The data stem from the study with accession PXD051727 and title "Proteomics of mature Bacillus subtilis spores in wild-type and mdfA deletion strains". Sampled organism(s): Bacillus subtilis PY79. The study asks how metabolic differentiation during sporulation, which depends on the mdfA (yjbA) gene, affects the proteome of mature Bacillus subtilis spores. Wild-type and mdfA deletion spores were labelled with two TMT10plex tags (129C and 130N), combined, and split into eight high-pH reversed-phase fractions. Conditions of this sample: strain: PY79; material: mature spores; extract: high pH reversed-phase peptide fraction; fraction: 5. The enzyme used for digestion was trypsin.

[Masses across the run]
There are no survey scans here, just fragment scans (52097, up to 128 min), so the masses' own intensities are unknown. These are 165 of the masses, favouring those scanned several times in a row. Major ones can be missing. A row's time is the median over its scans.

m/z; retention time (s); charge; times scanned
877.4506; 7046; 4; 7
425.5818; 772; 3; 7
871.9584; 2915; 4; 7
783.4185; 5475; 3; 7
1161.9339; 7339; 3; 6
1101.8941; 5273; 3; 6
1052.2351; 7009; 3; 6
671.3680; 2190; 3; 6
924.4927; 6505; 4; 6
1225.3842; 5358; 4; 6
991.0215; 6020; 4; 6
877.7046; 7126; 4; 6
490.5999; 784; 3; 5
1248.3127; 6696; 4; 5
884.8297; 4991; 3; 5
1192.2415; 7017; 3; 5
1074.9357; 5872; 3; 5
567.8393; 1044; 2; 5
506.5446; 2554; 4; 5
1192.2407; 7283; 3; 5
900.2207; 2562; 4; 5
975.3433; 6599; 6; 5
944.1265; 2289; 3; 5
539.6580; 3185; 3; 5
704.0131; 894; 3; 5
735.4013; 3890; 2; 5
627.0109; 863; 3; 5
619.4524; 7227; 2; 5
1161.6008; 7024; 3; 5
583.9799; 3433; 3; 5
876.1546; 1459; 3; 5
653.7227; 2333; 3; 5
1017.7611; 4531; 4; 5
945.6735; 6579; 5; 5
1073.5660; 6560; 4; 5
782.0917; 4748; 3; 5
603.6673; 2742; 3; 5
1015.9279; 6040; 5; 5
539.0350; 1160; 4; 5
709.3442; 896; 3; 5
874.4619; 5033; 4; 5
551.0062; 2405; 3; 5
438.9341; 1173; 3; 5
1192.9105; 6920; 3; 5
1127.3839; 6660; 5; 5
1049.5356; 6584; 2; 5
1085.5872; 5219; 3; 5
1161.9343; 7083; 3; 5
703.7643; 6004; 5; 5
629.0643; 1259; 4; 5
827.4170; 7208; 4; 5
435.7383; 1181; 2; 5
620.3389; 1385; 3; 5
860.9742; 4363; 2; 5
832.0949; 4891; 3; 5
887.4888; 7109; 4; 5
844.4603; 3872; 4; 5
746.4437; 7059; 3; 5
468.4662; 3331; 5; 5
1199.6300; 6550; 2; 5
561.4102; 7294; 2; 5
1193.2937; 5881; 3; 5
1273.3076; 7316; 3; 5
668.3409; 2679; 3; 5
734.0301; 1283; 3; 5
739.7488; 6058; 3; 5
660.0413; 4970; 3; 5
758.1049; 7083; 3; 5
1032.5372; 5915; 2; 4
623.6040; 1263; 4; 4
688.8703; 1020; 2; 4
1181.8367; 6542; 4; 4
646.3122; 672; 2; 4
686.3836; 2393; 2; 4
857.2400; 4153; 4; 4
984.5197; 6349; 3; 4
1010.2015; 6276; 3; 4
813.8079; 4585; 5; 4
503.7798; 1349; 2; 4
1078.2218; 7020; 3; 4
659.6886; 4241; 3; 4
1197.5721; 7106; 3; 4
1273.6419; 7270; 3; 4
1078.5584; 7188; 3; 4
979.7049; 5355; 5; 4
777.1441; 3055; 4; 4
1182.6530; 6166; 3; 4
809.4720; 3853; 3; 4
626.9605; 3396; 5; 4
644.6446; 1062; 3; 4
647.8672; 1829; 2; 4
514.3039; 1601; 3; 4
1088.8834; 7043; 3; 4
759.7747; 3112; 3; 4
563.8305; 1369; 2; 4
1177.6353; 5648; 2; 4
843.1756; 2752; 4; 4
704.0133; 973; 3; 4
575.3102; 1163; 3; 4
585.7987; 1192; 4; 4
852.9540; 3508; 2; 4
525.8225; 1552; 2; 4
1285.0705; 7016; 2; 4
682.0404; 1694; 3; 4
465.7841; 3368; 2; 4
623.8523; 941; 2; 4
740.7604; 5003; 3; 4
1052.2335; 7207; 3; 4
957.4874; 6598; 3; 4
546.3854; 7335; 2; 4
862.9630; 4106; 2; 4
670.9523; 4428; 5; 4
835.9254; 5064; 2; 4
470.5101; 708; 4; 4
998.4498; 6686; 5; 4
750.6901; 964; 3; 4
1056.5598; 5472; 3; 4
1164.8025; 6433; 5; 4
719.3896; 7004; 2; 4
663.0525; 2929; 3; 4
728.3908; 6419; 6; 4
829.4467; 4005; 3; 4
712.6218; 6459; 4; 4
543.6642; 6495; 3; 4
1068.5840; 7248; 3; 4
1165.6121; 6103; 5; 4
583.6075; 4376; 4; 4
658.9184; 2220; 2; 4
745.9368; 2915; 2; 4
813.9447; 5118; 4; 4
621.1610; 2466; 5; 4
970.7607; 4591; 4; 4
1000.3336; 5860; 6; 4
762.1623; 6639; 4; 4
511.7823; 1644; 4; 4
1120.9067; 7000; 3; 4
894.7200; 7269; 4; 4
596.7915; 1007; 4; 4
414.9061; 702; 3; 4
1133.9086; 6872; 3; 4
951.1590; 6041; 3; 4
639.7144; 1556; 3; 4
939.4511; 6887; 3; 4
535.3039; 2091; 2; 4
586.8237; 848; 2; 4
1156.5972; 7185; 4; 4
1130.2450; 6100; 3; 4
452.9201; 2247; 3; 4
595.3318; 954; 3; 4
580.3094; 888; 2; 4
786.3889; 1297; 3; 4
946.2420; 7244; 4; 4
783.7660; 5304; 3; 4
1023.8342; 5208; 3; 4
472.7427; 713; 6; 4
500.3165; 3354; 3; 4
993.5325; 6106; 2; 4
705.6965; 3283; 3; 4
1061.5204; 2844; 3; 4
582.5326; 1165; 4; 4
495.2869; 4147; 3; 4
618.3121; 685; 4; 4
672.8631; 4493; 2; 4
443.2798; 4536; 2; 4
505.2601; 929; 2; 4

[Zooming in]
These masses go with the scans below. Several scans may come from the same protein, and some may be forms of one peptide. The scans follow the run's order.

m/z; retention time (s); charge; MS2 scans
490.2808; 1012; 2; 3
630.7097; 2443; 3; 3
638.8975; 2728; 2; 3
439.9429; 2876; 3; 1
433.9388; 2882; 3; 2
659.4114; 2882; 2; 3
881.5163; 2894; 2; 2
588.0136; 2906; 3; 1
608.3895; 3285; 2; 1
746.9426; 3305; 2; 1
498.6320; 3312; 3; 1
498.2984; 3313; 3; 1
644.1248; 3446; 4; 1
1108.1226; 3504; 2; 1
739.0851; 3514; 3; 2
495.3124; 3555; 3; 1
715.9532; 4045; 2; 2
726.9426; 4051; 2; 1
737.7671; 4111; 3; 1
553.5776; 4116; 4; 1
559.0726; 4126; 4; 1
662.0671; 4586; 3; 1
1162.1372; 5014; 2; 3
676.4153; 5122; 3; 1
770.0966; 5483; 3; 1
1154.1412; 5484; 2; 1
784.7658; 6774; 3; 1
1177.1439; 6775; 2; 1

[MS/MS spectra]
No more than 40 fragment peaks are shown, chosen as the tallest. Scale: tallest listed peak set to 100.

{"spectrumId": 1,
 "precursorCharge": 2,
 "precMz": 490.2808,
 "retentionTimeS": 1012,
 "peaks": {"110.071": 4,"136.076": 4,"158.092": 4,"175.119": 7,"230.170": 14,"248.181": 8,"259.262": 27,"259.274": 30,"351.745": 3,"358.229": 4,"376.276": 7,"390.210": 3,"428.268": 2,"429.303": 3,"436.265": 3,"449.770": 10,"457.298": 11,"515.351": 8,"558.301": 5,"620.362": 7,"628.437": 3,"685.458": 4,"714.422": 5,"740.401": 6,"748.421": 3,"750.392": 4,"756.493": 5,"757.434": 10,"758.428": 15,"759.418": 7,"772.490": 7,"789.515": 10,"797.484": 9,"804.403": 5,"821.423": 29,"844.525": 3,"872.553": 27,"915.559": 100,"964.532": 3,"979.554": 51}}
Interpreted peaks: 175.119 y1; 358.229 b2; 457.298 b3; 620.362 b4; 748.421 b5; 158.092 y1-17; 429.303 a3; 979.554 precursor; 136.076 imm(Y); 230.170 cleaved tag
What it could be:
1. (tmt)-GAVYQGR | 0.90
Protein: Pyruvate kinase (pyk, P80885)

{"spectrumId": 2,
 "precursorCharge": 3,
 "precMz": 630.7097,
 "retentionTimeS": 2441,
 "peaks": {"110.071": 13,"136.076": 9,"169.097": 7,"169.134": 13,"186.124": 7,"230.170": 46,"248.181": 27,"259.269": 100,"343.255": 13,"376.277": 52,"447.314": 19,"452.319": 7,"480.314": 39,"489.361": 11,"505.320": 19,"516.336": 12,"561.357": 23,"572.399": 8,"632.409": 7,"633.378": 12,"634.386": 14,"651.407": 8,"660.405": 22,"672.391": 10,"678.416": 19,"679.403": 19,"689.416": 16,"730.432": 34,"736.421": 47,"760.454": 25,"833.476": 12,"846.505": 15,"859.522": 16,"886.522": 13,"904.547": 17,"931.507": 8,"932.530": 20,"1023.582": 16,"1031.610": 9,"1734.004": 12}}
Interpreted peaks: 376.277 y1; 447.314 y2; 561.357 y3; 689.416 y4; 760.454 y5; 859.522 y6; 516.336 b3; 679.403 b4; 736.421 b5; 833.476 b6; 1031.610 b8; 672.391 y4-17; 651.407 a4; 136.076 imm(Y); 230.170 cleaved tag
What it could be:
1. K(tmt)SAYGPVVVAQNAK(tmt) | 0.95
Protein: Pyruvate kinase (pyk, P80885)

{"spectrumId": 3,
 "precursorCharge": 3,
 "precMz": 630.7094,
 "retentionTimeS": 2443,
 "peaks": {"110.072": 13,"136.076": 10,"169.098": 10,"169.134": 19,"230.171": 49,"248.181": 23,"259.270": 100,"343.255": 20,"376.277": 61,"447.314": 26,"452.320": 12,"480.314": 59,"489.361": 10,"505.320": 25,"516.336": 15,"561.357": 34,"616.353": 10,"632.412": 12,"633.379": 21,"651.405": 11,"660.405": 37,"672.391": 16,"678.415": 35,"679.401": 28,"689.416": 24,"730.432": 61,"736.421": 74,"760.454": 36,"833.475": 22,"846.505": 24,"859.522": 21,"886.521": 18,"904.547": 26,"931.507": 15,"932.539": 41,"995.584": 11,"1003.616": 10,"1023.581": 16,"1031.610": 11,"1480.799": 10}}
Same precursor as scan 2 and at about the same time. The peaks in common include that scan's b6, b8, y1, y2, y3, y4, y5 and y6.
Interpreted peaks: 376.277 y1; 447.314 y2; 561.357 y3; 689.416 y4; 760.454 y5; 859.522 y6; 516.336 b3; 679.401 b4; 736.421 b5; 833.475 b6; 932.539 b7; 1031.610 b8; 672.391 y4-17; 651.405 a4; 904.547 a7; 1003.616 a8; 136.076 imm(Y); 230.171 cleaved tag
What it could be:
1. K(tmt)SAYGPVVVAQNAK(tmt) | 0.98
Protein: Pyruvate kinase (pyk, P80885)

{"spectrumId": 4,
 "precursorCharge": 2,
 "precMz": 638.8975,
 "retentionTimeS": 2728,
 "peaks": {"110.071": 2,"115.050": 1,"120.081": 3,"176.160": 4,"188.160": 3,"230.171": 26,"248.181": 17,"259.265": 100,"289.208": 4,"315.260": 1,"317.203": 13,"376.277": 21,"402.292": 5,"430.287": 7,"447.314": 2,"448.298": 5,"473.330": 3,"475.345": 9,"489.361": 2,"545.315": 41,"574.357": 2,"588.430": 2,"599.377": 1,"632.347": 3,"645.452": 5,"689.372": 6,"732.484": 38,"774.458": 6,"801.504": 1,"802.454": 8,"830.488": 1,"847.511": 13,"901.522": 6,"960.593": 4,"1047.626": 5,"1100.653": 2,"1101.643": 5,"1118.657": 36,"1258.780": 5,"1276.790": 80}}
Interpreted peaks: 376.277 y1; 475.345 y2; 588.430 y3; 645.452 y4; 732.484 y5; 847.511 y6; 960.593 y7; 317.203 b1; 430.287 b2; 545.315 b3; 632.347 b4; 689.372 b5; 802.454 b6; 901.522 b7; 830.488 y6-17; 289.208 a1; 402.292 a2; 774.458 a6; 1276.790 precursor; 230.171 cleaved tag
What it could be:
1. (tmt)-SLN(deam)SGIVK(tmt) | 0.99
Protein: Pyruvate kinase (pyk, P80885)

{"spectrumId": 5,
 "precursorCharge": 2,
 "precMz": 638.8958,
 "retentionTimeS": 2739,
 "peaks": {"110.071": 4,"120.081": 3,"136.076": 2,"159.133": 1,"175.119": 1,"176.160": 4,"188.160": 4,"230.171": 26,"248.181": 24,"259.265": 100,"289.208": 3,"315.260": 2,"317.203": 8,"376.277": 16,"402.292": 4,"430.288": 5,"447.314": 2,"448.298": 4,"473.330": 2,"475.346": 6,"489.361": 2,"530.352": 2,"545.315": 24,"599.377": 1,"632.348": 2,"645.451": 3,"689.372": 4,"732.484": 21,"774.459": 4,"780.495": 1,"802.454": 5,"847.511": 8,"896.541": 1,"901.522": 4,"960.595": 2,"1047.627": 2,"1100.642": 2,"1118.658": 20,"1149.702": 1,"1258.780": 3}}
Same precursor as scan 4 and at about the same time. Shared peaks include scan 4's b6, b7, y1, y2, y4, y5, y6 and y7.
Interpreted peaks: 376.277 y1; 475.346 y2; 645.451 y4; 732.484 y5; 847.511 y6; 960.595 y7; 317.203 b1; 430.288 b2; 545.315 b3; 632.348 b4; 689.372 b5; 802.454 b6; 901.522 b7; 289.208 a1; 402.292 a2; 774.459 a6; 230.171 cleaved tag
What it could be:
1. (tmt)-SLN(deam)SGIVK(tmt) | 0.99
Protein: Pyruvate kinase (pyk, P80885)

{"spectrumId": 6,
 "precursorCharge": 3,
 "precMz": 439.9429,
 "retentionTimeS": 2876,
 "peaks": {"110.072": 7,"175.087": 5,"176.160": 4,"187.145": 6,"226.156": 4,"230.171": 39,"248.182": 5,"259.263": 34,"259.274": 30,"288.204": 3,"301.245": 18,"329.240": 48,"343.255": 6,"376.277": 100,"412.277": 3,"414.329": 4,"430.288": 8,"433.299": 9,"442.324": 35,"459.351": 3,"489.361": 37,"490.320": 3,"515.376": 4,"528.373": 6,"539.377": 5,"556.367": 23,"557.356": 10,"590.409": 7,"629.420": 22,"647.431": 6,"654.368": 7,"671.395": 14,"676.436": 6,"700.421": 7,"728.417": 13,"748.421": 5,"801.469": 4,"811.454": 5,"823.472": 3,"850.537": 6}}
Interpreted peaks: 376.277 y1; 489.361 y2; 590.409 y3; 647.431 y4; 329.240 b1; 442.324 b2; 556.367 b3; 671.395 b4; 728.417 b5; 629.420 y4-18; 654.368 b4-17; 811.454 b6-18; 301.245 a1; 414.329 a2; 528.373 a3; 700.421 a5; 230.171 cleaved tag
What it could be:
1. (tmt)-VLNN(deam)GTLK(tmt) | 0.95
Protein: Pyruvate kinase (pyk, P80885)

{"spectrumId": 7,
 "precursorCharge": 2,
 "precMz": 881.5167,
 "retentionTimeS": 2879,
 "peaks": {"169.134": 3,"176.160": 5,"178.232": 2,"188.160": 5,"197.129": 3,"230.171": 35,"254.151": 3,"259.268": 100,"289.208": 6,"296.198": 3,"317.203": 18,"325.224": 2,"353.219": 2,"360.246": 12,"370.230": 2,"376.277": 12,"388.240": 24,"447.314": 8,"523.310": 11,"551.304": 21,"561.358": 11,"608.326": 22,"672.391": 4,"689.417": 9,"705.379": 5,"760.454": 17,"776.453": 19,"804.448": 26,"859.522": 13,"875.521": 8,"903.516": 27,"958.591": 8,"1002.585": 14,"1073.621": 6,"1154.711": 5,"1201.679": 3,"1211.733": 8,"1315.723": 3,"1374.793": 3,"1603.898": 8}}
Against scan 3, this peptide measures about 128.09 Da lighter. Recurring here: that scan's y1, y2, y3, y4, y5 and y6. Shifted by that mass: scan 3's b3 to 388.240 (b2 here), b4 to 551.304 (b3 here), b5 to 608.326 (b4 here), b6 to 705.379 (b5 here), b7 to 804.448 (b6 here).
Interpreted peaks: 376.277 y1; 447.314 y2; 561.358 y3; 689.417 y4; 760.454 y5; 859.522 y6; 958.591 y7; 1154.711 y9; 1211.733 y10; 1374.793 y11; 317.203 b1; 388.240 b2; 551.304 b3; 608.326 b4; 705.379 b5; 804.448 b6; 903.516 b7; 1002.585 b8; 1073.621 b9; 1201.679 b10; 1315.723 b11; 672.391 y4-17; 370.230 b2-18; 289.208 a1; 360.246 a2; 523.310 a3; 776.453 a6; 875.521 a7; 169.134 internal PV-28; 197.129 internal PV; 254.151 internal GPV; 296.198 internal PVV; 353.219 internal GPVV; 230.171 cleaved tag
What it could be:
1. (tmt)-SAYGPVVVAQNAK(tmt) | 0.99
Protein: Pyruvate kinase (pyk, P80885)

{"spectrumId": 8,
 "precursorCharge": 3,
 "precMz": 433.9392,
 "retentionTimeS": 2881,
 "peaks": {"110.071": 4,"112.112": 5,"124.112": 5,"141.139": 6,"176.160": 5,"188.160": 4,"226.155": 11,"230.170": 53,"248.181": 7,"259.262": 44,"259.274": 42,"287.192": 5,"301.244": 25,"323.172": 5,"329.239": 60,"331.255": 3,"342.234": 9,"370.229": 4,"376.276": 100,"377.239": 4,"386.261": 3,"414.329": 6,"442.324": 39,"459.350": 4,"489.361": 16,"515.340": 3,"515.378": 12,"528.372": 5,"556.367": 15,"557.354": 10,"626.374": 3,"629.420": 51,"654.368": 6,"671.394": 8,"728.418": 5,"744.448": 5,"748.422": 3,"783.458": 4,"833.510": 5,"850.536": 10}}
Relative to scan 6, this peptide measures about 18.01 Da lighter. The peaks in common include scan 6's b1, b2, b3, y1 and y2.
Interpreted peaks: 376.276 y1; 489.361 y2; 744.448 y5; 329.239 b1; 442.324 b2; 556.367 b3; 287.192 y3-17^2; 629.420 y4-18; 301.244 a1; 414.329 a2; 528.372 a3; 230.170 cleaved tag
What it could be:
1. (tmt)-VLNN(-nh3)GTLK(tmt) | 0.70
Protein: Pyruvate kinase (pyk, P80885), if the peptide is right

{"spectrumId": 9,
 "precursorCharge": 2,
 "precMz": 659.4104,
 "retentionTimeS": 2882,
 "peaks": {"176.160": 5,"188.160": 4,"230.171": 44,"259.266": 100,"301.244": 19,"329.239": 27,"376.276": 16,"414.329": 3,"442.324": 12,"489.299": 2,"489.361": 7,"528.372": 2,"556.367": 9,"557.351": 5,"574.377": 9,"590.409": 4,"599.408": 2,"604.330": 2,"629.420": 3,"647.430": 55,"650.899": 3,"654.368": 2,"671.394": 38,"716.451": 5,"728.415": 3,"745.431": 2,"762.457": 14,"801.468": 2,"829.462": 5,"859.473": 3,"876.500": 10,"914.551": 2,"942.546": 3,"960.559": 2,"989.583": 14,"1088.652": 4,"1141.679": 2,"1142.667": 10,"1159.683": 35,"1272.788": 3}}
The same neutral mass as scan 6, at another charge and at about the same time. The peaks in common include scan 6's b2, b3, b4, b5, y1, y2, y3 and y4.
Interpreted peaks: 376.276 y1; 489.361 y2; 590.409 y3; 647.430 y4; 762.457 y5; 876.500 y6; 989.583 y7; 329.239 b1; 442.324 b2; 556.367 b3; 671.394 b4; 728.415 b5; 829.462 b6; 942.546 b7; 629.420 y4-18; 745.431 y5-17; 859.473 y6-17; 654.368 b4-17; 301.244 a1; 414.329 a2; 528.372 a3; 801.468 a6; 914.551 a7; 650.899 precursor-17^2; 230.171 cleaved tag
What it could be:
1. (tmt)-VLNN(deam)GTLK(tmt) | 0.99
Protein: Pyruvate kinase (pyk, P80885)

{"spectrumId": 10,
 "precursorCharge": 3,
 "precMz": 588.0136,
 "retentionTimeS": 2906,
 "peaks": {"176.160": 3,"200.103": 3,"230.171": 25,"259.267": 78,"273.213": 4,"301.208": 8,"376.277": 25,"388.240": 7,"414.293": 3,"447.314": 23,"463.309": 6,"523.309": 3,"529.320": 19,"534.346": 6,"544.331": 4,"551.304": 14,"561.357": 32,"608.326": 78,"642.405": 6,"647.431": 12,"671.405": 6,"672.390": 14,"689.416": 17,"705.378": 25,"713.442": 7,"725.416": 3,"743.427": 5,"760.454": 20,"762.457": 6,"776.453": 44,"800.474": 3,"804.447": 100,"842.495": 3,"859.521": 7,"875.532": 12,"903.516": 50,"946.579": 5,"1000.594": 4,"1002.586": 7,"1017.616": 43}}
The same neutral mass as scan 7, at another charge and at about the same time. Shared peaks include scan 7's b7, b8, y1, y2, y3, y4, y5 and y6.
Interpreted peaks: 376.277 y1; 447.314 y2; 561.357 y3; 689.416 y4; 760.454 y5; 859.521 y6; 388.240 b2; 551.304 b3; 608.326 b4; 705.378 b5; 804.447 b6; 903.516 b7; 1002.586 b8; 544.331 y3-17; 671.405 y4-18; 672.390 y4-17; 743.427 y5-17; 842.495 y6-17; 523.309 a3; 776.453 a6; 200.103 internal AQ; 230.171 cleaved tag
What it could be:
1. (tmt)-SAYGPVVVAQNAK(tmt) | 0.99
Protein: Pyruvate kinase (pyk, P80885)

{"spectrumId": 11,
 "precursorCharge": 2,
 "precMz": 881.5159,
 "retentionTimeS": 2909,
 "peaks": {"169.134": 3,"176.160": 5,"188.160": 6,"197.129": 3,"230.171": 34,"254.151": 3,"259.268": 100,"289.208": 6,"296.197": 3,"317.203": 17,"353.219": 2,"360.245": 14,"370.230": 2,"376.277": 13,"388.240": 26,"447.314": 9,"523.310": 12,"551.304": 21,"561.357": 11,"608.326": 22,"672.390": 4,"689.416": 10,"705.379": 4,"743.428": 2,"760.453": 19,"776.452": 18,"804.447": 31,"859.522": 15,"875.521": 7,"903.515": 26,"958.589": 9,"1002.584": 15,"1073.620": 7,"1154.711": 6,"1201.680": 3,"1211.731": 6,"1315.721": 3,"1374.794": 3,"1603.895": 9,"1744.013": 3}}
The same precursor as scan 7. The peaks in common include scan 7's y3, y4, y5, y6, y7, y9, y10 and y11.
Interpreted peaks: 376.277 y1; 447.314 y2; 561.357 y3; 689.416 y4; 760.453 y5; 859.522 y6; 958.589 y7; 1154.711 y9; 1211.731 y10; 1374.794 y11; 317.203 b1; 388.240 b2; 551.304 b3; 608.326 b4; 705.379 b5; 804.447 b6; 903.515 b7; 1002.584 b8; 1073.620 b9; 1201.680 b10; 1315.721 b11; 672.390 y4-17; 743.428 y5-17; 370.230 b2-18; 289.208 a1; 360.245 a2; 523.310 a3; 776.452 a6; 875.521 a7; 169.134 internal PV-28; 197.129 internal PV; 254.151 internal GPV; 296.197 internal PVV; 353.219 internal GPVV; 230.171 cleaved tag
What it could be:
1. (tmt)-SAYGPVVVAQNAK(tmt) | 0.99
Protein: Pyruvate kinase (pyk, P80885)

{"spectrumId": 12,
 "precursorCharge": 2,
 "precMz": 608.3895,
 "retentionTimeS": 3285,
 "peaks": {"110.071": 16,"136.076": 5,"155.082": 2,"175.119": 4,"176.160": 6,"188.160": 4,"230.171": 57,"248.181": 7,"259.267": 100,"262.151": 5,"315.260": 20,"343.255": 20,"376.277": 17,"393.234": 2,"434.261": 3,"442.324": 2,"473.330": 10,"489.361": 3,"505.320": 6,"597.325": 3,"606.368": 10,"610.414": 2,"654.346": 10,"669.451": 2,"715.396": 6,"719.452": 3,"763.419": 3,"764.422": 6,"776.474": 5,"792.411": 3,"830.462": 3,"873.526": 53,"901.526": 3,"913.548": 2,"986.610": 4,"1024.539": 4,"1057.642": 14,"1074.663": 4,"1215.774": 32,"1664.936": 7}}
Interpreted peaks: 376.277 y1; 505.320 y2; 606.368 y3; 719.452 y4; 776.474 y5; 873.526 y6; 343.255 b1; 610.414 b4; 315.260 a1; 1215.774 precursor; 230.171 cleaved tag
What it could be:
1. (tmt)-LPGITEK(tmt) | 0.99
Protein: Pyruvate kinase (pyk, P80885)

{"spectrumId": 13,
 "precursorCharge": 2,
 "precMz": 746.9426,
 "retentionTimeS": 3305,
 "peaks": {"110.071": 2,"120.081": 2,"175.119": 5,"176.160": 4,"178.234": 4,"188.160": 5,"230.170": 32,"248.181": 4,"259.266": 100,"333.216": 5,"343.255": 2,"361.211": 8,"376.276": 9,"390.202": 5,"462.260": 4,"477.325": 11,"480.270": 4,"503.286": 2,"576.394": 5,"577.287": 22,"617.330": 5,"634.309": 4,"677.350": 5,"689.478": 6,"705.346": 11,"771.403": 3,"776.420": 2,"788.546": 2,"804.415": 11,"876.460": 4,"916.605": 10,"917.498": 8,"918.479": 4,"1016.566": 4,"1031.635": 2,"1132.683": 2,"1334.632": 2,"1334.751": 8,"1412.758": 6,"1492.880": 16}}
Interpreted peaks: 376.276 y1; 477.325 y2; 576.394 y3; 689.478 y4; 788.546 y5; 916.605 y7; 1031.635 y8; 1132.683 y9; 361.211 b1; 462.260 b2; 577.287 b3; 634.309 b4; 705.346 b5; 804.415 b6; 917.498 b7; 1016.566 b8; 333.216 a1; 677.350 a5; 776.420 a6; 1492.880 precursor; 230.170 cleaved tag
What it could be:
1. (tmt)-MTDGAVLVTK(tmt) | 0.99
Protein: Pyruvate kinase (pyk, P80885)

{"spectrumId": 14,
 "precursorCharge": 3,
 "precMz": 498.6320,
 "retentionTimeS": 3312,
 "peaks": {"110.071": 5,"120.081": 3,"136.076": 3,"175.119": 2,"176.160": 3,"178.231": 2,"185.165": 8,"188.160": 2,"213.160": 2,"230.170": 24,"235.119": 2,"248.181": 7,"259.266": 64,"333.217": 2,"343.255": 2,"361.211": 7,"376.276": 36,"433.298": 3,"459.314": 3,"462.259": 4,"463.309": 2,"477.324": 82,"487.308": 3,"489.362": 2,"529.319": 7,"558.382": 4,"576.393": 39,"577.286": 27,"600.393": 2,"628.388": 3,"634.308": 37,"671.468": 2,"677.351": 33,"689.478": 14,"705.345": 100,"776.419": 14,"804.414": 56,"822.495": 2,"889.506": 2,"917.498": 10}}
Interpreted peaks: 376.276 y1; 477.324 y2; 576.393 y3; 689.478 y4; 361.211 b1; 462.259 b2; 577.286 b3; 634.308 b4; 705.345 b5; 804.414 b6; 917.498 b7; 459.314 y2-18; 558.382 y3-18; 671.468 y4-18; 333.217 a1; 677.351 a5; 776.419 a6; 889.506 a7; 185.165 internal VL-28; 213.160 internal VL; 230.170 cleaved tag
What it could be:
1. (tmt)-MTDGAVLVTK(tmt) picked at isotope +1 | 0.99
Protein: Pyruvate kinase (pyk, P80885)

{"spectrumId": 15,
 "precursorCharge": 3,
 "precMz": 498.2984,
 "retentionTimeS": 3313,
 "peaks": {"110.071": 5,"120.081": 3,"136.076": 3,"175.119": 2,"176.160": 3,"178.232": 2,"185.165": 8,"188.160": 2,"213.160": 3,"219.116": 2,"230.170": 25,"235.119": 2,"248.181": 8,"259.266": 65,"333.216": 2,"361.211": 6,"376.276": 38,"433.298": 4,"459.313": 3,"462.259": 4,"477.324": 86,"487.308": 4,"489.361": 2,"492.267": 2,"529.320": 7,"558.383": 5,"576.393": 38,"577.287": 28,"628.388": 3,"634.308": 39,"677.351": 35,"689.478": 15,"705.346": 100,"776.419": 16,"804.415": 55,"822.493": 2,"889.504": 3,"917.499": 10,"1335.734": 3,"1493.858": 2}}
The same neutral mass as scan 13, at another charge and at about the same time. The peaks in common include that scan's b4, b5, b6, b7, y1, y2, y3 and y4.
Interpreted peaks: 376.276 y1; 477.324 y2; 576.393 y3; 689.478 y4; 361.211 b1; 462.259 b2; 577.287 b3; 634.308 b4; 705.346 b5; 804.415 b6; 917.499 b7; 459.313 y2-18; 558.383 y3-18; 333.216 a1; 677.351 a5; 776.419 a6; 889.504 a7; 185.165 internal VL-28; 213.160 internal VL; 230.170 cleaved tag
What it could be:
1. (tmt)-MTDGAVLVTK(tmt) | 0.99
Protein: Pyruvate kinase (pyk, P80885)

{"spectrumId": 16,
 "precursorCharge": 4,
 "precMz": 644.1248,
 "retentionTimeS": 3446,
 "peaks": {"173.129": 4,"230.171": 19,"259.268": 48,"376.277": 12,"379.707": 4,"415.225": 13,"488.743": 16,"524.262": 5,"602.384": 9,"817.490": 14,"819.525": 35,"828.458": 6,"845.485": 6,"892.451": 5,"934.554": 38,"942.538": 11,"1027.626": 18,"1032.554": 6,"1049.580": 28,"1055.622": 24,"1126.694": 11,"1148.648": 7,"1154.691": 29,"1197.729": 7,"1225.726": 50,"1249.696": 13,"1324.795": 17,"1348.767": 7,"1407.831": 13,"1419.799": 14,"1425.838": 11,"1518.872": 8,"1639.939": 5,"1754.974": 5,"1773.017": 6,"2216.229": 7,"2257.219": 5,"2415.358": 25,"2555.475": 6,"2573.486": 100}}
Interpreted peaks: 376.277 y1; 819.525 y5; 934.554 y6; 1049.580 y7; 1148.648 y8; 1249.696 y9; 1348.767 y10; 1419.799 y11; 1518.872 y12; 845.485 b5; 942.538 b6; 1055.622 b7; 1154.691 b8; 1225.726 b9; 1324.795 b10; 1425.838 b11; 1639.939 b13; 1754.974 b14; 602.384 y3-17; 1032.554 y7-17; 828.458 b5-17; 1407.831 b11-18; 817.490 a5; 1027.626 a7; 1126.694 a8; 1197.729 a9; 2573.486 precursor; 230.171 cleaved tag
What it could be:
1. (tmt)-YRPQAPIVAVTVN(deam)DSISRK(tmt) | 0.98
Protein: Pyruvate kinase (pyk, P80885)

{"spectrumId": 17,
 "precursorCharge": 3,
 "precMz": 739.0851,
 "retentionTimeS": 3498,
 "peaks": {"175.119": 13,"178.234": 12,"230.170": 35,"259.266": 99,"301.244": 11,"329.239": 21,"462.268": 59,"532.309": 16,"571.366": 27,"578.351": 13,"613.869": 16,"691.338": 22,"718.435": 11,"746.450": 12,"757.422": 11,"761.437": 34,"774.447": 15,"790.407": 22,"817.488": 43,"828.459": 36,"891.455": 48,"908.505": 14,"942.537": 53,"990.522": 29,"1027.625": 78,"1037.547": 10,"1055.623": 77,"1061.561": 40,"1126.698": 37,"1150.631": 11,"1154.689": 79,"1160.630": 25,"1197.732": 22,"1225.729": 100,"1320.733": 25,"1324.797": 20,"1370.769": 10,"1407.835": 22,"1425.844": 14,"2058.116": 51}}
Compared with scan 16, this peptide measures about 358.24 Da lighter. Shared peaks include that scan's b6, b7, b8, b9, b10 and b11. Moved by the same mass: that scan's y7 to 691.338 (y6 here), y8 to 790.407 (y7 here), y9 to 891.455 (y8 here), y10 to 990.522 (y9 here), y11 to 1061.561 (y10 here).
Interpreted peaks: 175.119 y1; 462.268 y4; 691.338 y6; 790.407 y7; 891.455 y8; 990.522 y9; 1061.561 y10; 1160.630 y11; 1370.769 y13; 774.447 b4; 942.537 b6; 1055.623 b7; 1154.689 b8; 1225.729 b9; 1324.797 b10; 1425.844 b11; 532.309 b2-17; 757.422 b4-17; 828.459 b5-17; 1407.835 b11-18; 746.450 a4; 1027.625 a7; 1126.698 a8; 1197.732 a9; 230.170 cleaved tag
What it could be:
1. (tmt)-YRPQAPIVAVTVNDSISR | 0.99
Protein: Pyruvate kinase (pyk, P80885)

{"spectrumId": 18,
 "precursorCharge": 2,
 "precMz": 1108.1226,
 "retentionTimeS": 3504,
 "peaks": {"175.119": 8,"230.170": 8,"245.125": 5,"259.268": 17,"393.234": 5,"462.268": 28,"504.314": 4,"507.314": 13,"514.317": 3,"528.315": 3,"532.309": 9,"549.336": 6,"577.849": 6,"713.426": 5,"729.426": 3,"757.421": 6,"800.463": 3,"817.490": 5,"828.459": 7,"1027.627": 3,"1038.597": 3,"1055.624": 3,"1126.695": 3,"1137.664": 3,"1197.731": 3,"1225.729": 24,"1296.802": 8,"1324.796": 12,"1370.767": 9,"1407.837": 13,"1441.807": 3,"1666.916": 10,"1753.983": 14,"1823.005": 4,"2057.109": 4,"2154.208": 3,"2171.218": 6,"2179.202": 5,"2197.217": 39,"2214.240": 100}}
The same neutral mass as scan 17, at another charge and at about the same time. Recurring here: scan 17's b7, b9, b10, y1, y4 and y13.
Interpreted peaks: 175.119 y1; 462.268 y4; 1370.767 y13; 1441.807 y14; 1666.916 y16; 1823.005 y17; 393.234 b1; 549.336 b2; 1055.624 b7; 1225.729 b9; 1324.796 b10; 713.426 b11^2; 1753.983 b14; 245.125 y2-17; 532.309 b2-17; 757.421 b4-17; 828.459 b5-17; 1038.597 b7-17; 1137.664 b8-17; 1407.837 b11-18; 1027.627 a7; 1197.731 a9; 1296.802 a10; 230.170 cleaved tag
What it could be:
1. (tmt)-YRPQAPIVAVTVNDSISR | 0.99
Protein: Pyruvate kinase (pyk, P80885)

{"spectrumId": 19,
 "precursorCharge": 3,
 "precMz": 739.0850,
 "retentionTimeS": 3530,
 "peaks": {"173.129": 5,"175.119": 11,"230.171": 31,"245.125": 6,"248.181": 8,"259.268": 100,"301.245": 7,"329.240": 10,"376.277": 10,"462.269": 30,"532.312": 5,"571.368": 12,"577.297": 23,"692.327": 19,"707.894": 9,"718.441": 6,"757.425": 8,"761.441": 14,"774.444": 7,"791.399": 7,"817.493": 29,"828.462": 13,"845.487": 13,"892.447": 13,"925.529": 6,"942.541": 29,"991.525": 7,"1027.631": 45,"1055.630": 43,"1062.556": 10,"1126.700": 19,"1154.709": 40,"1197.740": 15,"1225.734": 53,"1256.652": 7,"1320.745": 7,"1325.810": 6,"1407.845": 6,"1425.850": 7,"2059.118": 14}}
Same precursor as scan 17. Recurring here: that scan's b4, b6, b7, b9, b11, y1 and y4.
Interpreted peaks: 175.119 y1; 462.269 y4; 577.297 y5; 774.444 b4; 845.487 b5; 942.541 b6; 1055.630 b7; 1225.734 b9; 1425.850 b11; 245.125 y2-17; 532.312 b2-17; 757.425 b4-17; 828.462 b5-17; 1407.845 b11-18; 817.493 a5; 1027.631 a7; 1197.740 a9; 230.171 cleaved tag
What it could be:
1. (tmt)-YRPQAPIVAVTVNDSISR | 0.99
Protein: Pyruvate kinase (pyk, P80885)

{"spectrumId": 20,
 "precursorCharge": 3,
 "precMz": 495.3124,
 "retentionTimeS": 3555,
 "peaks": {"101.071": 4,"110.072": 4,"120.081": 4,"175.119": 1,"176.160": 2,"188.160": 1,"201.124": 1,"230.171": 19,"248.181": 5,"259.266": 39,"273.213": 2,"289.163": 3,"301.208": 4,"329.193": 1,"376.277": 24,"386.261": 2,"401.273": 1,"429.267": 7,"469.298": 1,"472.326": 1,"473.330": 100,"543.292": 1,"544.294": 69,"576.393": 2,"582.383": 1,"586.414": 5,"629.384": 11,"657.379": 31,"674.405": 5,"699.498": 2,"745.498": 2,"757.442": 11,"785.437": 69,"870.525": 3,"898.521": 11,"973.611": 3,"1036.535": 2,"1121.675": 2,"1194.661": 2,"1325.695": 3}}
Interpreted peaks: 376.277 y1; 473.330 y2; 586.414 y3; 699.498 y4; 301.208 b1; 429.267 b2; 544.294 b3; 657.379 b4; 785.437 b5; 898.521 b6; 273.213 a1; 401.273 a2; 629.384 a4; 757.442 a5; 870.525 a6; 101.071 imm(Q); 230.171 cleaved tag
What it could be:
1. (tmt)-AQDIQIIPK(tmt) | 0.99
Protein: Pyruvate kinase (pyk, P80885)

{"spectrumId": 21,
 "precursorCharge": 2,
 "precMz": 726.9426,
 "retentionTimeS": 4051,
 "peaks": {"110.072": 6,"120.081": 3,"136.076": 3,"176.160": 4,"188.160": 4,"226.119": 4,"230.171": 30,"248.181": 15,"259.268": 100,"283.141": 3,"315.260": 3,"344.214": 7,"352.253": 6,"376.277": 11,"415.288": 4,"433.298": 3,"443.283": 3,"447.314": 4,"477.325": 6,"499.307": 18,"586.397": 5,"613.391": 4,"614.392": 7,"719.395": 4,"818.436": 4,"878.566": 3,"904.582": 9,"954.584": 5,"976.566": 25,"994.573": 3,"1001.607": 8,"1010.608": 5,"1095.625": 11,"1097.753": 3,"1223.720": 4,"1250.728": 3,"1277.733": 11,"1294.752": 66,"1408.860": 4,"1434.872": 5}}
Interpreted peaks: 376.277 y1; 477.325 y2; 1010.608 y7; 344.214 b1; 443.283 b2; 613.391 b4; 976.566 b7; 415.288 a2; 230.171 cleaved tag
What it could be:
1. (tmt)-NVGILLDTK(tmt) plus a sodium ion in place of a proton (+21.982 Da), site not determined | 0.40
Protein: Pyruvate kinase (pyk, P80885), if the peptide is right

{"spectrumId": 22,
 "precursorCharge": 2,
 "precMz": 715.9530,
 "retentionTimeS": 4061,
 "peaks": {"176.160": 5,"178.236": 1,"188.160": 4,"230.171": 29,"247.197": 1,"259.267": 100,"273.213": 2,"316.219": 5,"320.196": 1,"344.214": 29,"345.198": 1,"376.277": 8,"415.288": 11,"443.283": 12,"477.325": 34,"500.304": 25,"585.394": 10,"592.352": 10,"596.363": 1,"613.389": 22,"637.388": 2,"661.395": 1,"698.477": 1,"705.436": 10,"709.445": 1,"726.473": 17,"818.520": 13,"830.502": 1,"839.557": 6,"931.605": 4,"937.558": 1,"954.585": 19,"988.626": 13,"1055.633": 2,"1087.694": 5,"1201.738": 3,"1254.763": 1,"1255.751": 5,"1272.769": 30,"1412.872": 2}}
Interpreted peaks: 376.277 y1; 477.325 y2; 592.352 y3; 705.436 y4; 818.520 y5; 931.605 y6; 988.626 y7; 1087.694 y8; 344.214 b1; 443.283 b2; 500.304 b3; 613.389 b4; 726.473 b5; 839.557 b6; 954.585 b7; 1055.633 b8; 596.363 b4-17; 709.445 b5-17; 937.558 b7-17; 316.219 a1; 415.288 a2; 585.394 a4; 698.477 a5; 230.171 cleaved tag
What it could be:
1. (tmt)-NVGILLDTK(tmt) | 0.99
Protein: Pyruvate kinase (pyk, P80885)

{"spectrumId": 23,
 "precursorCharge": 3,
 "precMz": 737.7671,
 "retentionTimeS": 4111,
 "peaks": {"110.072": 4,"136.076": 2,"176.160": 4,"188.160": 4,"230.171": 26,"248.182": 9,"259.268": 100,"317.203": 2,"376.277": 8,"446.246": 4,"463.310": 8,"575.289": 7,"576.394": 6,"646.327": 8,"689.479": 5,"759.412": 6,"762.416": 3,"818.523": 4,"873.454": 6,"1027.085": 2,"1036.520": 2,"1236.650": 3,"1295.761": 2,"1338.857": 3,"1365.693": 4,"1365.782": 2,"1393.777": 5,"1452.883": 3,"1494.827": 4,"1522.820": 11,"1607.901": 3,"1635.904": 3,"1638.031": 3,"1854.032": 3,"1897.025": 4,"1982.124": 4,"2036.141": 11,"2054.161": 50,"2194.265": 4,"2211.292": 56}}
Interpreted peaks: 376.277 y1; 463.310 y2; 576.394 y3; 689.479 y4; 818.523 y5; 1452.883 y8; 317.203 b1; 446.246 b2; 575.289 b3; 646.327 b4; 759.412 b5; 873.454 b6; 1036.520 b7; 1393.777 b8; 1522.820 b9; 1635.904 b10; 1365.782 a8; 1494.827 a9; 1607.901 a10; 2211.292 precursor; 136.076 imm(Y); 230.171 cleaved tag
What it could be:
1. (tmt)-SEEALNYK(tmt)EILSK(tmt) | 0.99
Protein: Pyruvate kinase (pyk, P80885)

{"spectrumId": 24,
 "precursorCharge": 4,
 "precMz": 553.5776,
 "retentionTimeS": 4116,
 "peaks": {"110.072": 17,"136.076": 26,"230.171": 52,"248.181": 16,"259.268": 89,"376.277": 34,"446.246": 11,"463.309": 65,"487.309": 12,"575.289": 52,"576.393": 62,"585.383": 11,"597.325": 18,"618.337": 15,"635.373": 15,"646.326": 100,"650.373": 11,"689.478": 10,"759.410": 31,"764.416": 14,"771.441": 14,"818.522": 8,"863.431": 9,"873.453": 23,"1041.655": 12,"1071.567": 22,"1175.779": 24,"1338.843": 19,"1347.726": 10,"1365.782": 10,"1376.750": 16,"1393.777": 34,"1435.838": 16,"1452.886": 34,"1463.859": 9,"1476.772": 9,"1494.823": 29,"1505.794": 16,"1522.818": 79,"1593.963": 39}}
The same neutral mass as scan 23, at another charge and at about the same time. The peaks in common include scan 23's b8, b9, y1, y2, y3, y4, y5 and y8.
Interpreted peaks: 376.277 y1; 463.309 y2; 576.393 y3; 689.478 y4; 818.522 y5; 1175.779 y6; 1338.843 y7; 1452.886 y8; 446.246 b2; 575.289 b3; 646.326 b4; 759.410 b5; 873.453 b6; 1393.777 b8; 1522.818 b9; 1376.750 b8-17; 1505.794 b9-17; 1365.782 a8; 1494.823 a9; 487.309 internal K(tmt)E; 635.373 internal NYK(tmt); 650.373 internal YK(tmt)E; 764.416 internal NYK(tmt)E; 136.076 imm(Y); 230.171 cleaved tag
What it could be:
1. (tmt)-SEEALNYK(tmt)EILSK(tmt) | 0.99
Protein: Pyruvate kinase (pyk, P80885)

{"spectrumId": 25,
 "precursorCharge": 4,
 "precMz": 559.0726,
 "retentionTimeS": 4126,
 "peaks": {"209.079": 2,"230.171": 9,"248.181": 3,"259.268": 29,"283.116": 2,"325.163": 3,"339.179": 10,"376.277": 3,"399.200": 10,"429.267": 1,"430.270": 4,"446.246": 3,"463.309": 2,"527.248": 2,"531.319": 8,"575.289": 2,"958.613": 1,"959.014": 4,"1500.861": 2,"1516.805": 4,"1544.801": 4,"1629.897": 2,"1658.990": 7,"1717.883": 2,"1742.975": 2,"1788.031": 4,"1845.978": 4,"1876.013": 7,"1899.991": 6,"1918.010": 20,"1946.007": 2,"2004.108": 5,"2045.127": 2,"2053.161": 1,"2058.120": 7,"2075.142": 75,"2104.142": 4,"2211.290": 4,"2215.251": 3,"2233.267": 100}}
Interpreted peaks: 376.277 y1; 463.309 y2; 1658.990 y10; 1788.031 y11; 446.246 b2; 575.289 b3; 1544.801 b9; 1516.805 a9; 2233.267 precursor; 230.171 cleaved tag
What it could be:
1. (tmt)-SEEALNYK(tmt)EILSK(tmt) with a sodium ion in place of a proton (+21.982 Da); the site is not settled | 0.40
Protein: Pyruvate kinase (pyk, P80885), if the peptide is right

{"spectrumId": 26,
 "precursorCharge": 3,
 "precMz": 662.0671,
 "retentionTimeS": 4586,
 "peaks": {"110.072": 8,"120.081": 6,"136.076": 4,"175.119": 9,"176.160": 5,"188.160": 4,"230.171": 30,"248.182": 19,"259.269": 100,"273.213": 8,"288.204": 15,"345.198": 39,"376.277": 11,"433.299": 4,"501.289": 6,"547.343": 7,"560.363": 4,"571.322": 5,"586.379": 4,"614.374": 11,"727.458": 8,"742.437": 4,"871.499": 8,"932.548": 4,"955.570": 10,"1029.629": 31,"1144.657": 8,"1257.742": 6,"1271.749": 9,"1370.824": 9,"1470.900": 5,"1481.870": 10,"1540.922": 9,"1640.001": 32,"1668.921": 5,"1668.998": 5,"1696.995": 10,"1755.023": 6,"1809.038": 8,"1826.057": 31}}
Interpreted peaks: 175.119 y1; 288.204 y2; 571.322 y5; 1029.629 y7; 1144.657 y8; 1257.742 y9; 1370.824 y10; 1540.922 y12; 1640.001 y13; 345.198 b1; 501.289 b3; 614.374 b4; 727.458 b5; 955.570 b7; 1470.900 b10; 1696.995 b12; 586.379 a4; 1668.998 a12; 230.171 cleaved tag
What it could be:
1. (tmt)-N(deam)VGILLDTK(tmt)GPEIR | 0.99
Protein: Pyruvate kinase (pyk, P80885)

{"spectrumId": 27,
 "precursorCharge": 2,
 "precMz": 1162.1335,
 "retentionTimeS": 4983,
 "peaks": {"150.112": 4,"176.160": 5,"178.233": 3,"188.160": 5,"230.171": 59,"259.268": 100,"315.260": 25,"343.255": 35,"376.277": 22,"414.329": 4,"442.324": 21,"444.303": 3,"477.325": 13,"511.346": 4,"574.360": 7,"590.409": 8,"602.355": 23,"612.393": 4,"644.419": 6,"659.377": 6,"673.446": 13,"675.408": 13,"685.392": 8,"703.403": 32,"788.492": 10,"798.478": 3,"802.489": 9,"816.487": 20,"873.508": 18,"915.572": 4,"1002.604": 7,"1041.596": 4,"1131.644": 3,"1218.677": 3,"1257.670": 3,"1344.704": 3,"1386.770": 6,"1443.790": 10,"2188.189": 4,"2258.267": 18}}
Interpreted peaks: 376.277 y1; 477.325 y2; 590.409 y3; 343.255 b1; 442.324 b2; 602.355 b3; 703.403 b4; 816.487 b5; 873.508 b6; 1041.596 b8; 1257.670 b10; 1344.704 b11; 673.446 y4-64; 802.489 y5-64; 915.572 y6-64; 1002.604 y7-64; 1131.644 y8-64; 1218.677 y9-64; 1386.770 y11-64; 1443.790 y12-64; 685.392 b4-18; 798.478 b5-18; 315.260 a1; 414.329 a2; 574.360 a3; 675.408 a4; 788.492 a5; 230.171 cleaved tag
What it could be:
1. (tmt)-IVC(cam)TIGPASESIEM(ox)LTK(tmt) | 0.99
Protein: Pyruvate kinase (pyk, P80885)

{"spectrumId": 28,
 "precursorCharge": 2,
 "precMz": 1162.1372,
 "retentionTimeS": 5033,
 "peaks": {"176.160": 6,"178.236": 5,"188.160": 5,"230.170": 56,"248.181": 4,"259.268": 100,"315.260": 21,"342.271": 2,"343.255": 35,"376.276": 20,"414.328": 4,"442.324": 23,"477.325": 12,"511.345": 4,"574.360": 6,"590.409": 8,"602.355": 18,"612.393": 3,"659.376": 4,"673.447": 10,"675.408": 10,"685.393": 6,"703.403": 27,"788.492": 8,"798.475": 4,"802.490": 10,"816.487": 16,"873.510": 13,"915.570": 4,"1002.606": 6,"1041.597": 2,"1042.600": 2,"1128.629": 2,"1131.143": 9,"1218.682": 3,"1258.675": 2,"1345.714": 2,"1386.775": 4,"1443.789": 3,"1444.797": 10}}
Same precursor as scan 27. The peaks in common include scan 27's b3, b4, b5, b6, b8, y1, y2 and y3.
Interpreted peaks: 376.276 y1; 477.325 y2; 590.409 y3; 343.255 b1; 442.324 b2; 602.355 b3; 703.403 b4; 816.487 b5; 873.510 b6; 1041.597 b8; 1128.629 b9; 673.447 y4-64; 802.490 y5-64; 915.570 y6-64; 1002.606 y7-64; 1218.682 y9-64; 1386.775 y11-64; 1443.789 y12-64; 685.393 b4-18; 798.475 b5-18; 315.260 a1; 414.328 a2; 574.360 a3; 675.408 a4; 788.492 a5; 230.170 cleaved tag; 1042.600 b8 13C
What it could be:
1. (tmt)-IVC(cam)TIGPASESIEM(ox)LTK(tmt) | 0.99
Protein: Pyruvate kinase (pyk, P80885)

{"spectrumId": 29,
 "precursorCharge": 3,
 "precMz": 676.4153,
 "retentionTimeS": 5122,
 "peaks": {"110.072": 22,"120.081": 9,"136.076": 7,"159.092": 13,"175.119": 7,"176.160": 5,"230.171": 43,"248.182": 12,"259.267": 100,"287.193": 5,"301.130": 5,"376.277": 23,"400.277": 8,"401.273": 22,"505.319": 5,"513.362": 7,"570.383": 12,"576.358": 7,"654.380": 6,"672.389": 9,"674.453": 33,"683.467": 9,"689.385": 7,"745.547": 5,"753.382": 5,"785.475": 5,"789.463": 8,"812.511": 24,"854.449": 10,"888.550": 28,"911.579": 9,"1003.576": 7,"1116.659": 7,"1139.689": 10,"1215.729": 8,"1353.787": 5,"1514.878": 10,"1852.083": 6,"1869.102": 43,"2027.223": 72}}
Interpreted peaks: 175.119 y1; 674.453 y4; 888.550 y6; 1003.576 y7; 1116.659 y8; 1215.729 y9; 1514.878 y12; 287.193 b1; 400.277 b2; 513.362 b3; 570.383 b4; 683.467 b5; 812.511 b6; 911.579 b7; 1139.689 b9; 1353.787 b11; 2027.223 precursor; 230.171 cleaved tag
What it could be:
1. (tmt)-GLIGLEVLDVDAAK(tmt)R | 0.99
Protein: Pyruvate kinase (pyk, P80885)

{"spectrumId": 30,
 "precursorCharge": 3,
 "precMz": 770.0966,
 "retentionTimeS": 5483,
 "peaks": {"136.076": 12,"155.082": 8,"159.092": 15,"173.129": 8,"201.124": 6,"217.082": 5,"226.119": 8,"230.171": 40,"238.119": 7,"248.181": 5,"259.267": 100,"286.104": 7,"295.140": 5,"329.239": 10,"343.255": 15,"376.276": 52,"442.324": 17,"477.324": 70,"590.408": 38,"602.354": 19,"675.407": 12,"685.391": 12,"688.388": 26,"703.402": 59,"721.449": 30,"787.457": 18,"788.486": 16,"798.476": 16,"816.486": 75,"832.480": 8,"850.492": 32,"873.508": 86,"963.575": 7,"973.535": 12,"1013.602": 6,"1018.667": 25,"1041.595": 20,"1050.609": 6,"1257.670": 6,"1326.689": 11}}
Interpreted peaks: 376.276 y1; 477.324 y2; 590.408 y3; 721.449 y4; 850.492 y5; 963.575 y6; 1050.609 y7; 343.255 b1; 442.324 b2; 602.354 b3; 703.402 b4; 816.486 b5; 873.508 b6; 1041.595 b8; 1257.670 b10; 832.480 y5-18; 685.391 b4-18; 798.476 b5-18; 1326.689 b11-18; 675.407 a4; 788.486 a5; 1013.602 a8; 155.082 internal GP; 173.129 internal SI-28; 201.124 internal SI; 217.082 internal SE; 226.119 internal GPA; 230.171 cleaved tag
What it could be:
1. (tmt)-IVC(cam)TIGPASESIEMLTK(tmt) picked at isotope +1 | 0.99
Protein: Pyruvate kinase (pyk, P80885)

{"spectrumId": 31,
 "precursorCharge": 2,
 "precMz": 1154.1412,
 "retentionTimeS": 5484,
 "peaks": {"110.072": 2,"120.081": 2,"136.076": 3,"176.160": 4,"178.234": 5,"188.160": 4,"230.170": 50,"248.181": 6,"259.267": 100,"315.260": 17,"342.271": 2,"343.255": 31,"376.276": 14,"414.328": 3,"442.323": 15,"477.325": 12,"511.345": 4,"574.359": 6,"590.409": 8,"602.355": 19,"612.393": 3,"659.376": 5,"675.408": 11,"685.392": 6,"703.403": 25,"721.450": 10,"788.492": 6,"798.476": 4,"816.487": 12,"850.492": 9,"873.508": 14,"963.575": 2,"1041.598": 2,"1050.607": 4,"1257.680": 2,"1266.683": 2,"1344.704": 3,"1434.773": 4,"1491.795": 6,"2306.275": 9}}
Relative to scan 27, this peptide measures about 15.98 Da lighter. The peaks in common include scan 27's b5, b6, b8, b10, b11, y1, y2 and y3.
Interpreted peaks: 376.276 y1; 477.325 y2; 590.409 y3; 721.450 y4; 850.492 y5; 963.575 y6; 1050.607 y7; 1266.683 y9; 1434.773 y11; 1491.795 y12; 343.255 b1; 442.323 b2; 602.355 b3; 703.403 b4; 816.487 b5; 873.508 b6; 1041.598 b8; 1257.680 b10; 1344.704 b11; 685.392 b4-18; 798.476 b5-18; 315.260 a1; 414.328 a2; 574.359 a3; 675.408 a4; 788.492 a5; 230.170 cleaved tag
What it could be:
1. (tmt)-IVC(cam)TIGPASESIEMLTK(tmt) | 0.99
Protein: Pyruvate kinase (pyk, P80885)

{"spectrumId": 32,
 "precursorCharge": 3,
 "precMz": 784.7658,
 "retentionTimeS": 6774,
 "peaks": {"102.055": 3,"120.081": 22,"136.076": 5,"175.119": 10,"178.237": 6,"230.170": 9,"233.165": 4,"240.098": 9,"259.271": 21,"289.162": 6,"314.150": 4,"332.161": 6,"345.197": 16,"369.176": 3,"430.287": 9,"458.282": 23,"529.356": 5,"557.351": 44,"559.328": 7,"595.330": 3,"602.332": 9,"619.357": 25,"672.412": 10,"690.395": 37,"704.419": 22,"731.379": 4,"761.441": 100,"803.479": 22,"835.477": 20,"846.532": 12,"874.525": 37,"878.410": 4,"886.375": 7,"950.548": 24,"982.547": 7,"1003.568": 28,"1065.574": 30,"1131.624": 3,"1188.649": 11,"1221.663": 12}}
Interpreted peaks: 175.119 y1; 619.357 y5; 690.395 y6; 803.479 y7; 950.548 y8; 1065.574 y9; 1221.663 y11; 345.197 b1; 458.282 b2; 557.351 b3; 704.419 b4; 761.441 b5; 874.525 b6; 1003.568 b7; 1131.624 b8; 1188.649 b9; 602.332 y5-17; 731.379 y13-17^2; 430.287 a2; 529.356 a3; 846.532 a6; 314.150 internal PSF-18; 332.161 internal PSF; 102.055 imm(E); 120.081 imm(F); 230.170 cleaved tag
What it could be:
1. (tmt)-DIVFGIEQGVDFIAPSFIR | 0.99
Protein: Pyruvate kinase (pyk, P80885)

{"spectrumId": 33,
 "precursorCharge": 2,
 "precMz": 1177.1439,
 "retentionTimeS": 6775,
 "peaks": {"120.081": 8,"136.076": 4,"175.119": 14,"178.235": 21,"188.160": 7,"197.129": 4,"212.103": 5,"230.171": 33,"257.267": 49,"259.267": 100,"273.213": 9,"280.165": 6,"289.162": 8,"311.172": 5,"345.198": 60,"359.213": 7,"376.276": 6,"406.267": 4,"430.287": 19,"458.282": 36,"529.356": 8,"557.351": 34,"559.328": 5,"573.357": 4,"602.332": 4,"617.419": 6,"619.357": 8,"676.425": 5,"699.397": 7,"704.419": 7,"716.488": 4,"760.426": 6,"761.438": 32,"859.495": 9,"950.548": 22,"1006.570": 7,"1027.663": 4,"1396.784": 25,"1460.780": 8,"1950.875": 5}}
Interpreted peaks: 175.119 y1; 619.357 y5; 950.548 y8; 345.198 b1; 458.282 b2; 557.351 b3; 704.419 b4; 761.438 b5; 602.332 y5-17; 430.287 a2; 529.356 a3; 676.425 a4; 120.081 imm(F); 230.171 cleaved tag
What it could be:
1. (tmt)-DIVFGIEQGVDFIAPSFIR picked at isotope +1 | 0.90
Protein: Pyruvate kinase (pyk, P80885)

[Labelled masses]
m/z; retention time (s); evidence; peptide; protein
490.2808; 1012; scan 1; (tmt)-GAVYQGR; pyk
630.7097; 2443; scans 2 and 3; K(tmt)SAYGPVVVAQNAK(tmt); pyk
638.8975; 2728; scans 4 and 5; (tmt)-SLN(deam)SGIVK(tmt); pyk
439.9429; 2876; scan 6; (tmt)-VLNN(deam)GTLK(tmt); pyk
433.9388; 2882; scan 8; (tmt)-VLNN(-nh3)GTLK(tmt) (uncertain); pyk, if the peptide is right
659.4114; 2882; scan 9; (tmt)-VLNN(deam)GTLK(tmt); pyk
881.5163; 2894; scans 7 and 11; (tmt)-SAYGPVVVAQNAK(tmt); pyk
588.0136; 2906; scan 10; (tmt)-SAYGPVVVAQNAK(tmt); pyk
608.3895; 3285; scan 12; (tmt)-LPGITEK(tmt); pyk
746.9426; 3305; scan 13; (tmt)-MTDGAVLVTK(tmt); pyk
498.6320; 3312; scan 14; (tmt)-MTDGAVLVTK(tmt) picked at isotope +1; pyk
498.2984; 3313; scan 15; (tmt)-MTDGAVLVTK(tmt); pyk
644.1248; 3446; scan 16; (tmt)-YRPQAPIVAVTVN(deam)DSISRK(tmt); pyk
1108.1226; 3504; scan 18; (tmt)-YRPQAPIVAVTVNDSISR; pyk
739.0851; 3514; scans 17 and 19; (tmt)-YRPQAPIVAVTVNDSISR; pyk
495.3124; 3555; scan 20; (tmt)-AQDIQIIPK(tmt); pyk
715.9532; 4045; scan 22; (tmt)-NVGILLDTK(tmt); pyk
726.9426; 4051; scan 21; (tmt)-NVGILLDTK(tmt) with a sodium ion in place of a proton (+21.982 Da); the site is not settled (only a guess); pyk, if the peptide is right
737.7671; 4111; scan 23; (tmt)-SEEALNYK(tmt)EILSK(tmt); pyk
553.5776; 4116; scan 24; (tmt)-SEEALNYK(tmt)EILSK(tmt); pyk
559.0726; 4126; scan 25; (tmt)-SEEALNYK(tmt)EILSK(tmt) with a sodium ion in place of a proton (+21.982 Da) (unlocalised) (only a guess); pyk, if the peptide is right
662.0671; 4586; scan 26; (tmt)-N(deam)VGILLDTK(tmt)GPEIR; pyk
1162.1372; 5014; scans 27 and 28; (tmt)-IVC(cam)TIGPASESIEM(ox)LTK(tmt); pyk
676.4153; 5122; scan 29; (tmt)-GLIGLEVLDVDAAK(tmt)R; pyk
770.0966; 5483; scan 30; (tmt)-IVC(cam)TIGPASESIEMLTK(tmt) picked at isotope +1; pyk
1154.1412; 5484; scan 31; (tmt)-IVC(cam)TIGPASESIEMLTK(tmt); pyk
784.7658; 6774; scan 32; (tmt)-DIVFGIEQGVDFIAPSFIR; pyk
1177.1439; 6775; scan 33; (tmt)-DIVFGIEQGVDFIAPSFIR picked at isotope +1; pyk

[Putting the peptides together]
- Scans 1, 2, 3, 4, 5, 6, 7, 9, 10, 11, 12, 13, 14, 15, 16, 17, 18, 19, 20, 22, 23, 24, 26, 27, 28, 29, 30, 31, 32 and 33: 16 peptides of Pyruvate kinase (pyk, P80885). These scans cover residues 6-22, 60-73, 126-140, 146-153, 167-173, 177-195, 212-220, 335-347, 392-410, 439-446, 485-498, 504-513 and 575-581 of its 585 residues. Scans 8, 21 and 25 may belong here too.